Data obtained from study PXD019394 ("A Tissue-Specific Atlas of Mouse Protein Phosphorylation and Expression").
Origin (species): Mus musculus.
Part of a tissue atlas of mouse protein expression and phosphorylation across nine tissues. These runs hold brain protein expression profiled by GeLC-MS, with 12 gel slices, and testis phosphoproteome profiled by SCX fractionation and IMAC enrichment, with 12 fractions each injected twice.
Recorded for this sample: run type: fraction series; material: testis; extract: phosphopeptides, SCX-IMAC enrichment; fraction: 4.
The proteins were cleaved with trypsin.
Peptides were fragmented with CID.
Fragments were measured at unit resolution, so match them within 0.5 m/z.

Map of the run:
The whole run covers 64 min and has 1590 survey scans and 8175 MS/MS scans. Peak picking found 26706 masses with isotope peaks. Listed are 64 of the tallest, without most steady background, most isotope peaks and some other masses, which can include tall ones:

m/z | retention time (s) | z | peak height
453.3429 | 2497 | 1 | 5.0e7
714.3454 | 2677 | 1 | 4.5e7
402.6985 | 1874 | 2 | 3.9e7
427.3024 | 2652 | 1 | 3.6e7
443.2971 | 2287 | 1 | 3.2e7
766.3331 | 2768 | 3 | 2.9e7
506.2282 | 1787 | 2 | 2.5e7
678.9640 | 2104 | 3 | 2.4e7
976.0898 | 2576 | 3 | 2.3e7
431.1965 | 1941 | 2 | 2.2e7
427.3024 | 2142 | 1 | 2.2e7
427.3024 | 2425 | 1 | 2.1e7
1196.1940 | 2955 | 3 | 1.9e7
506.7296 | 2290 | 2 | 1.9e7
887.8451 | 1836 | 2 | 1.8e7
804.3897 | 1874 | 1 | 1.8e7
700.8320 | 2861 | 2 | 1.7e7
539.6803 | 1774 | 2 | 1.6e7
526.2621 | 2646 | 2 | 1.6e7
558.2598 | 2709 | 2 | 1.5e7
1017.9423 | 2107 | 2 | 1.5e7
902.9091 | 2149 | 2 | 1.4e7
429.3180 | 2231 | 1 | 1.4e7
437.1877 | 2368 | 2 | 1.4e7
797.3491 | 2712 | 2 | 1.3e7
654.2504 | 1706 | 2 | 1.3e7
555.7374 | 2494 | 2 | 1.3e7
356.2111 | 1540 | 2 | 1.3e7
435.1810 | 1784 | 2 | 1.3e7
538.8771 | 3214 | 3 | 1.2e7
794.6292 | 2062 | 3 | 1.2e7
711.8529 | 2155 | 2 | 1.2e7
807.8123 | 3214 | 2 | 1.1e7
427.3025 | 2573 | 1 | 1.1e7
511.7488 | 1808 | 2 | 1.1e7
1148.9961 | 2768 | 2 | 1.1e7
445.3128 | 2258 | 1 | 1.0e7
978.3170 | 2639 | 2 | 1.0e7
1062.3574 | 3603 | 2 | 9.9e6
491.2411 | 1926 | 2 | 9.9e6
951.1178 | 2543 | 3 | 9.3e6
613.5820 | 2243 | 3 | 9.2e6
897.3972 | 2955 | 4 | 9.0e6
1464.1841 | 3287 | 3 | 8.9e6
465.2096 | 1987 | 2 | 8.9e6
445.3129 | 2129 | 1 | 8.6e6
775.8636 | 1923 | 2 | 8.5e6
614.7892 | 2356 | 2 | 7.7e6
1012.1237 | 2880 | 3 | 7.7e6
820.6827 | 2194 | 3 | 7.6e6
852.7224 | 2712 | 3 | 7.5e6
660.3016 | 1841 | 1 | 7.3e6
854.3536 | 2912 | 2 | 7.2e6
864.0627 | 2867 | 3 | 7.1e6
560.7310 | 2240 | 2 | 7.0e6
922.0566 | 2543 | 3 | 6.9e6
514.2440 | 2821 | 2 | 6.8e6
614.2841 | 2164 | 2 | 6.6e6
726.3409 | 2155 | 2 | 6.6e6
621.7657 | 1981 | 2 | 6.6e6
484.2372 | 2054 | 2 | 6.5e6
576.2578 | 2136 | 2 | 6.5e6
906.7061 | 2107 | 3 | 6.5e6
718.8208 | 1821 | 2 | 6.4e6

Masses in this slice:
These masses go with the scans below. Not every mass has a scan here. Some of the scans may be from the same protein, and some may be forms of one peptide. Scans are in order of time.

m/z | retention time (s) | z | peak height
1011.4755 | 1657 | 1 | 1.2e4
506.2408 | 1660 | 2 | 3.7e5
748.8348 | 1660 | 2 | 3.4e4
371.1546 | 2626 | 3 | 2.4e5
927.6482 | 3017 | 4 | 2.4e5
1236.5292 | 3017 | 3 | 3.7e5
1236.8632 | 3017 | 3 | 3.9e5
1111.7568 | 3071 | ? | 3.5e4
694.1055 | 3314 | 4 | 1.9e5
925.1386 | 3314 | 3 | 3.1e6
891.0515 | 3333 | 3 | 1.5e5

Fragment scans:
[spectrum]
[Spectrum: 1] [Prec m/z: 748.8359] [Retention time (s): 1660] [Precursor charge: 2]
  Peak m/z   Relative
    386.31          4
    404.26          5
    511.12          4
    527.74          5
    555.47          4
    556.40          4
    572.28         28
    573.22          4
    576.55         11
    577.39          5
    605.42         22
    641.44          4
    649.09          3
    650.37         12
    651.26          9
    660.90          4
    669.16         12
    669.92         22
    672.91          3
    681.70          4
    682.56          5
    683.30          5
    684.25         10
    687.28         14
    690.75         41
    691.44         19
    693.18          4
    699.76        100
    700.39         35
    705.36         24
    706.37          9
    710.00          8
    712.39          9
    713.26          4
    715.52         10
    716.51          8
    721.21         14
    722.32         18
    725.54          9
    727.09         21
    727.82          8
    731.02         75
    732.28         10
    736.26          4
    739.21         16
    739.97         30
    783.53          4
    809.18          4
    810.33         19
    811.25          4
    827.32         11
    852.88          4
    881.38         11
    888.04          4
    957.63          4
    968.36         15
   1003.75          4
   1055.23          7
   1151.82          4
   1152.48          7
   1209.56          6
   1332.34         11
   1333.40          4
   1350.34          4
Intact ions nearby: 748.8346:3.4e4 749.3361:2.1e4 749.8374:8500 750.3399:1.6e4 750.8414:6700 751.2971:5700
Identified fragments: 404.26 [y4+] | 572.28 [y6+] | 739.21 [y7+] | 810.33 [y8+] | 881.38 [y9+] | 968.36 [y10+] | 1152.48 [y12+] | 1209.56 [y13+] | 605.42 [y13++] | 669.92 [y14++] | 687.28 [b8+] | 641.44 [y7-H3PO4+] | 721.21 [y7-H2O+] | 722.32 [y7-NH3+] | 712.39 [y8-H3PO4+] | 783.53 [y9-H3PO4+] | 527.74 [y12-H3PO4++] | 556.40 [y13-H3PO4++] | 511.12 [b6-H2O+] | 669.16 [b8-H2O+] | 827.32 [b10-H3PO4+] | 699.76 [prec-H3PO4++] | 739.97 [prec-H2O++] | 573.22 [y6+ M+1] | 811.25 [y8+ M+1]
Assignment: ASEGPSSAAS[Phospho]PAGTVK 99%

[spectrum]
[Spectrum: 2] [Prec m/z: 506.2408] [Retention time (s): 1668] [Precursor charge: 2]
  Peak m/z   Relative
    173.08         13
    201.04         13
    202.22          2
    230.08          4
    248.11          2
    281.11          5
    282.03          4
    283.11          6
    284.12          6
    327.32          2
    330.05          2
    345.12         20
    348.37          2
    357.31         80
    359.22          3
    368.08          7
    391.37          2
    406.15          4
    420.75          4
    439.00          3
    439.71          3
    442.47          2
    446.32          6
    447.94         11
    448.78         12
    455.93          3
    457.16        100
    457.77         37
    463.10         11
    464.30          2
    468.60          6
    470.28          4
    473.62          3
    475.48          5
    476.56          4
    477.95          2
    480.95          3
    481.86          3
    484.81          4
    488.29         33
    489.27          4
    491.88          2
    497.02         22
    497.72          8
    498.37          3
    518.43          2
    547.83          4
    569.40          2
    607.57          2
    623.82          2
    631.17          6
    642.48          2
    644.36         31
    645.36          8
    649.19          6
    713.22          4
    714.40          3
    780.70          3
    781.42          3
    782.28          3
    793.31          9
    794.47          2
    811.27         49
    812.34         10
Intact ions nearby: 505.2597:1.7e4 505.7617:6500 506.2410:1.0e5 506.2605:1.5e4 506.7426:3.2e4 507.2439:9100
Identified fragments: 248.11 [y2+] | 345.12 [y3+] | 644.36 [y6+] | 811.27 [y7+] | 463.10 [y8++] | 201.04 [b2+] | 368.08 [b3+] | 230.08 [y2-H2O+] | 793.31 [y7-H2O+] | 357.31 [y7-H3PO4++] | 649.19 [b6-H2O+] | 173.08 [a2+] | 457.16 [prec-H3PO4++] | 497.02 [prec-H2O++] | 645.36 [y6+ M+1] | 794.47 [y7-H2O+ M+1] | 812.34 [y7+ M+1]
Assignment: SLS[Phospho]PTTPTK 99%

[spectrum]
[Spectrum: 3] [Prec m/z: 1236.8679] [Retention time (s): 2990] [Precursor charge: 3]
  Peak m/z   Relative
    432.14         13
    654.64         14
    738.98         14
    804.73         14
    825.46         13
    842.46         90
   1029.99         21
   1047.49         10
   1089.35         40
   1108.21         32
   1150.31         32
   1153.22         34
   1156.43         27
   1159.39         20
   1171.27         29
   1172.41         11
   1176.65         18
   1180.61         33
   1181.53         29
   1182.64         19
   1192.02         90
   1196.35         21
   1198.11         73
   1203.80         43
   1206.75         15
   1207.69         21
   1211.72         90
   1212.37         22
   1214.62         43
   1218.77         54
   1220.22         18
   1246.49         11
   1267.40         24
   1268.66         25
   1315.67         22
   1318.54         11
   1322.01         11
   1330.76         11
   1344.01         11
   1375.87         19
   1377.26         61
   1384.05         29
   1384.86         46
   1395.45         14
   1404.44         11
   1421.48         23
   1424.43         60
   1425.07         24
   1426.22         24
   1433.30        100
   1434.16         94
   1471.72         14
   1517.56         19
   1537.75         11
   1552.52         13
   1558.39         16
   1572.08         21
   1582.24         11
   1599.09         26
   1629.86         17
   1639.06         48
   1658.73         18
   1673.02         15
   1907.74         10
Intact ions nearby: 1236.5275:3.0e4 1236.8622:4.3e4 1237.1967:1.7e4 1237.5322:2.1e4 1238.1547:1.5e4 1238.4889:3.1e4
Identified fragments: 432.14 [y3+] | 842.46 [y7+] | 1180.61 [y10+] | 1267.40 [y11+] | 1159.39 [y19++] | 1330.76 [y22++] | 1047.49 [b8+] | 1156.43 [b18++] | 1433.30 [b23++] | 1517.56 [b25++] | 825.46 [y7-NH3+] | 1211.72 [b19-H2O++] | 1384.05 [b23-H3PO4++] | 1203.80 [prec-H3PO4+++] | 1181.53 [y10+ M+1]
Assignment: EIFQYTHQTLES[Phospho]DS[Phospho]EDEVQSPQIPAELPC[Carbamidomethyl]R at M+2 20%; EIFQYTHQT[Phospho]LES[Phospho]DSEDEVQSPQIPAELPC[Carbamidomethyl]R at M+2 15%; EIFQYTHQT[Phospho]LESDS[Phospho]EDEVQSPQIPAELPC[Carbamidomethyl]R at M+2 15%; EIFQY[Phospho]T[Phospho]HQTLESDSEDEVQSPQIPAELPC[Carbamidomethyl]R at M+2 5%

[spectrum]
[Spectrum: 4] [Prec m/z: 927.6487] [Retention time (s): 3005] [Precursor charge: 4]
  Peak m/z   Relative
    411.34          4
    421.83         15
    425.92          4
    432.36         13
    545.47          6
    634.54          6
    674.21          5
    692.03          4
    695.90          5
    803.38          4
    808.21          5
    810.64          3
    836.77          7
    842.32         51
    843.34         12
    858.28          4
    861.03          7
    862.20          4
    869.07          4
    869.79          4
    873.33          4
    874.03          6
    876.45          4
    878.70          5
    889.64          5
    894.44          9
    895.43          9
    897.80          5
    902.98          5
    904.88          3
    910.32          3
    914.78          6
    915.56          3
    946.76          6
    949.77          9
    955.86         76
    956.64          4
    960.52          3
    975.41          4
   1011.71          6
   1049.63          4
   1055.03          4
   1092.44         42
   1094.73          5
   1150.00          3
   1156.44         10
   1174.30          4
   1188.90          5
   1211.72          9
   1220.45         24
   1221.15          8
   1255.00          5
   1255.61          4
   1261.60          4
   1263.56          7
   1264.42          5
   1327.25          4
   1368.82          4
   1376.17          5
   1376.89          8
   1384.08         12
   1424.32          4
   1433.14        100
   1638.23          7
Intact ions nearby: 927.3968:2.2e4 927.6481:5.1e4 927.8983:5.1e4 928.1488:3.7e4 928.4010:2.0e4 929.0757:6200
Identified fragments: 432.36 [y3+] | 545.47 [y4+] | 842.32 [y7+] | 421.83 [y7++] | 955.86 [y8+] | 634.54 [y11++] | 1156.44 [b18++] | 1220.45 [b19++] | 1376.89 [b22++] | 1211.72 [b19-H2O++] | 1263.56 [b21-H3PO4++] | 1384.08 [b23-H3PO4++] | 843.34 [y7+ M+1]
Assignment: EIFQYTHQTLES[Phospho]DS[Phospho]EDEVQSPQIPAELPC[Carbamidomethyl]R at M+1 55%; EIFQYTHQTLES[Phospho]DSEDEVQS[Phospho]PQIPAELPC[Carbamidomethyl]R at M+1 10%; EIFQYTHQTLESDS[Phospho]EDEVQS[Phospho]PQIPAELPC[Carbamidomethyl]R at M+1 5%

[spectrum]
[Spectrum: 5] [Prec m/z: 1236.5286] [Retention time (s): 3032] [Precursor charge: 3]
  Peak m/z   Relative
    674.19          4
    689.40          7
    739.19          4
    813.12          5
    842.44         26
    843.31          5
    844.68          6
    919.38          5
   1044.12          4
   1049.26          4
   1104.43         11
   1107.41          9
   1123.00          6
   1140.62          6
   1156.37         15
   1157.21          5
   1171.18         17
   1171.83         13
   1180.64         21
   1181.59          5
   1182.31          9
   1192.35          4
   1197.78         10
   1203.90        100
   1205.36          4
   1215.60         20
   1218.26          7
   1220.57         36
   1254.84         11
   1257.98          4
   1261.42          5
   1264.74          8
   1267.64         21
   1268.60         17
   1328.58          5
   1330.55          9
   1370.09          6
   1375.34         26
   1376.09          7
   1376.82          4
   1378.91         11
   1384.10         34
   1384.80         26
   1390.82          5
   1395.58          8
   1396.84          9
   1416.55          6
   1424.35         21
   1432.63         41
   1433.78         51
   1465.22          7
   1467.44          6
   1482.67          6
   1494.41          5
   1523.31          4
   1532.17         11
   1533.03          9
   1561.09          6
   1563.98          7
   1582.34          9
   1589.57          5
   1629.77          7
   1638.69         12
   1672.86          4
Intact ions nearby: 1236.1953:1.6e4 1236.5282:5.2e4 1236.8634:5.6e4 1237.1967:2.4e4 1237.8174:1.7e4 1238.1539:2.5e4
Identified fragments: 674.19 [y5+] | 842.44 [y7+] | 1180.64 [y10+] | 1267.64 [y11+] | 1395.58 [y12+] | 1330.55 [y22++] | 919.38 [b7+] | 1390.82 [b11+] | 1672.86 [b13+] | 1156.37 [b18++] | 1220.57 [b19++] | 1376.82 [b22++] | 1171.83 [b19-H3PO4++] | 1384.10 [b23-H3PO4++] | 1424.35 [b23-H2O++] | 1432.63 [b24-H3PO4++] | 1589.57 [b27-H3PO4++] | 1203.90 [prec-H3PO4+++] | 843.31 [y7+ M+1] | 1181.59 [y10+ M+1] | 1268.60 [y11+ M+1]
Assignment: EIFQYTHQTLES[Phospho]DS[Phospho]EDEVQSPQIPAELPC[Carbamidomethyl]R at M+1 55%; EIFQYTHQTLES[Phospho]DS[Phospho]EDEVQ[Deamidated]SPQIPAELPC[Carbamidomethyl]R 10%; EIFQYTHQT[Phospho]LESDS[Phospho]EDEVQSPQIPAELPC[Carbamidomethyl]R at M+1 5%; EIFQYTHQT[Phospho]LES[Phospho]DSEDEVQSPQIPAELPC[Carbamidomethyl]R at M+1 5%

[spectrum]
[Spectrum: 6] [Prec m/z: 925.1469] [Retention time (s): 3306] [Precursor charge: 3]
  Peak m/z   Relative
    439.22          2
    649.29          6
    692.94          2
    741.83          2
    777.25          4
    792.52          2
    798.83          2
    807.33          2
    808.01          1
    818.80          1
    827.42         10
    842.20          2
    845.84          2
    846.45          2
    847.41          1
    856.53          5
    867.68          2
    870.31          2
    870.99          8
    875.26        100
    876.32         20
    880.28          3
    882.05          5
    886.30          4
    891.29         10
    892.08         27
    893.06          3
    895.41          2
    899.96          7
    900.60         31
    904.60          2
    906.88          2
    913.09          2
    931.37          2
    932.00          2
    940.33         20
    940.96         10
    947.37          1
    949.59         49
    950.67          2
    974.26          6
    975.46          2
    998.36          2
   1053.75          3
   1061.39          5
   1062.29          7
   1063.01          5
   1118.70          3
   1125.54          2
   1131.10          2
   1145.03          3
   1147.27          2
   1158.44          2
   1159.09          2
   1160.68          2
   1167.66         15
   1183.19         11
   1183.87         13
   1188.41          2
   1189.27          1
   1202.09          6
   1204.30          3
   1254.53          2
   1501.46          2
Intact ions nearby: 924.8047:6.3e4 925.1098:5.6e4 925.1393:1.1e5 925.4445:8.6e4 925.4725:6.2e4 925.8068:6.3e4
Identified fragments: 439.22 [y3+] | 649.29 [y5+] | 875.26 [y7+] | 974.26 [y8+] | 1061.39 [y9+] | 1188.41 [y21++] | 1254.53 [b12+] | 741.83 [b14++] | 949.59 [b18++] | 1167.66 [b22++] | 777.25 [y7-H3PO4+] | 940.33 [b18-H2O++] | 1118.70 [b22-H3PO4++] | 1202.09 [b23-H3PO4++] | 891.29 [b17-H2O++ or b17-NH3++] | 892.08 [prec-H3PO4+++]
Assignment: GILIS[Phospho]PAKSPPIDLTQSVPEPLS[Phospho]PR at M+1 50%; GILISPAKS[Phospho]PPIDLTQSVPEPLS[Phospho]PR at M+1 40%

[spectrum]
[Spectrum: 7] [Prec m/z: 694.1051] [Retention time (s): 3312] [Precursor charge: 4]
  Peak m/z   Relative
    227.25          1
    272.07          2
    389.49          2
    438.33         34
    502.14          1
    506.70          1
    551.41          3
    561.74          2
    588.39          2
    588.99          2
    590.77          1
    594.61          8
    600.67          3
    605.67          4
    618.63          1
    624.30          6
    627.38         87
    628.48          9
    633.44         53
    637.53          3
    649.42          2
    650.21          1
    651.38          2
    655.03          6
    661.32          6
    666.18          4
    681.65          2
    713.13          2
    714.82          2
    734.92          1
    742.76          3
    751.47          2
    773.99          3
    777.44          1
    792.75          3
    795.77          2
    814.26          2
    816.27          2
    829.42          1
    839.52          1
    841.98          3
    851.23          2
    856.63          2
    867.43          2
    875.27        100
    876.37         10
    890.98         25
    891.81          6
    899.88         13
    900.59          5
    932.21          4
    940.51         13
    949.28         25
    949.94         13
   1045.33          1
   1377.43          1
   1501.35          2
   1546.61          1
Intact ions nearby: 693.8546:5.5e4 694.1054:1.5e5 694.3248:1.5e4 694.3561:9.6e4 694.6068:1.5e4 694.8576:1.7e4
Identified fragments: 649.42 [y5+] | 875.27 [y7+] | 438.33 [y7++] | 661.32 [b6+] | 627.38 [b12++] | 899.88 [b17++] | 949.94 [b18++] | 551.41 [y5-H3PO4+] | 777.44 [y7-H3PO4+] | 890.98 [b17-H2O++] | 900.59 [b18-H3PO4++] | 940.51 [b18-H2O++] | 949.28 [b19-H3PO4++] | 876.37 [y7+ M+1]
Assignment: GILIS[Phospho]PAKSPPIDLTQSVPEPLS[Phospho]PR at M+1 65%; GILISPAKS[Phospho]PPIDLTQSVPEPLS[Phospho]PR at M+1 20%

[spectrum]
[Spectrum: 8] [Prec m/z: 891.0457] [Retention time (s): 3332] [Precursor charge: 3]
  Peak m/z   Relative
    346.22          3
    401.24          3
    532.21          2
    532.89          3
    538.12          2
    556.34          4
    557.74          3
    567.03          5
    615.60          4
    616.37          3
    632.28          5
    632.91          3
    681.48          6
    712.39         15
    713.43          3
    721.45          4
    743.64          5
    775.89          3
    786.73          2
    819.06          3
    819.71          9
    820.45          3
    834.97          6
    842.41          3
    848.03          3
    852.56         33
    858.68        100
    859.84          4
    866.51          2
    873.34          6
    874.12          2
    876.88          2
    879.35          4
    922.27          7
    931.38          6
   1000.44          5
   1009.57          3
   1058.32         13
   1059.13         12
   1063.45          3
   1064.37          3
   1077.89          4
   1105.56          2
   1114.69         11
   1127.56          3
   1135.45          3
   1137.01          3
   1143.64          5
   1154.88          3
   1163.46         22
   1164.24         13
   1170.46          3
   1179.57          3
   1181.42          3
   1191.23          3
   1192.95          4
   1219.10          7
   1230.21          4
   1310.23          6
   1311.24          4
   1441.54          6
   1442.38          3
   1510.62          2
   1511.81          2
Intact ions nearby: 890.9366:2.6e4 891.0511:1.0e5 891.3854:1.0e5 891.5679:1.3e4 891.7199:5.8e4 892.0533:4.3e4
Identified fragments: 401.24 [y3+] | 712.39 [y6+] | 879.35 [y7+] | 1063.45 [y9+] | 681.48 [y11++] | 819.71 [y13++] | 876.88 [y14++] | 1058.32 [y17++] | 346.22 [b3+] | 556.34 [b5+] | 1181.42 [b10+] | 1441.54 [b12+] | 721.45 [b12++] | 632.28 [y11-H3PO4++] | 1009.57 [y17-H3PO4++] | 538.12 [b5-H2O+] | 1510.62 [b13-H3PO4+] | 848.03 [b15-H3PO4++] | 931.38 [b16-H3PO4++] | 1143.64 [b20-H3PO4++] | 1114.69 [y19-H3PO4++ or y18++] | 1163.46 [y19++ or b10-H2O+] | 858.68 [prec-H3PO4+++] | 713.43 [y6+ M+1] | 1442.38 [b12+ M+1] | 1511.81 [b13-H3PO4+ M+1]
Assignment: SEEPLPEHDFEMS[Phospho]PSS[Phospho]PTLLLR 85%; SEEPLPEHDFEMS[Phospho]PS[Phospho]SPTLLLR 5%

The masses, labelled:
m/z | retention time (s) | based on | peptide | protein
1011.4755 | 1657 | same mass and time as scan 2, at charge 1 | SLS[Phospho]PTTPTK | Slx4
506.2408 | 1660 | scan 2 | SLS[Phospho]PTTPTK | Slx4
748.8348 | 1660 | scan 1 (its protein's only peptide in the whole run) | ASEGPSSAAS[Phospho]PAGTVK | Urb1 (rests on one peptide)
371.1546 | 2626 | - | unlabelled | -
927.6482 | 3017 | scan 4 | EIFQYTHQTLES[Phospho]DS[Phospho]EDEVQSPQIPAELPC[Carbamidomethyl]R at M+1 (uncertain) | Slx4, if the peptide is right
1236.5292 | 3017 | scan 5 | EIFQYTHQTLES[Phospho]DS[Phospho]EDEVQSPQIPAELPC[Carbamidomethyl]R at M+1 (uncertain) | Slx4, if the peptide is right
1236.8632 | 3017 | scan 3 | EIFQYTHQTLES[Phospho]DS[Phospho]EDEVQSPQIPAELPC[Carbamidomethyl]R at M+2 (only a guess) | Slx4, if the peptide is right
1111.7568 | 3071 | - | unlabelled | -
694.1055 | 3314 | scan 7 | GILIS[Phospho]PAKSPPIDLTQSVPEPLS[Phospho]PR at M+1 (site uncertain) | Slx4
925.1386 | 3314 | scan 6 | GILIS[Phospho]PAKSPPIDLTQSVPEPLS[Phospho]PR at M+1 (site uncertain) | Slx4
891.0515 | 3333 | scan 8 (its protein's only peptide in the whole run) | SEEPLPEHDFEMS[Phospho]PSS[Phospho]PTLLLR (site uncertain) | Kansl1l (rests on one peptide)

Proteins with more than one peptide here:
- Scans 2, 6 and 7: 2 peptides of Structure-specific endonuclease subunit SLX4 (Slx4, Q6P1D7). These scans cover residues 878-886 and 918-942 of its 1565 residues. Scans 3, 4 and 5 may belong here too.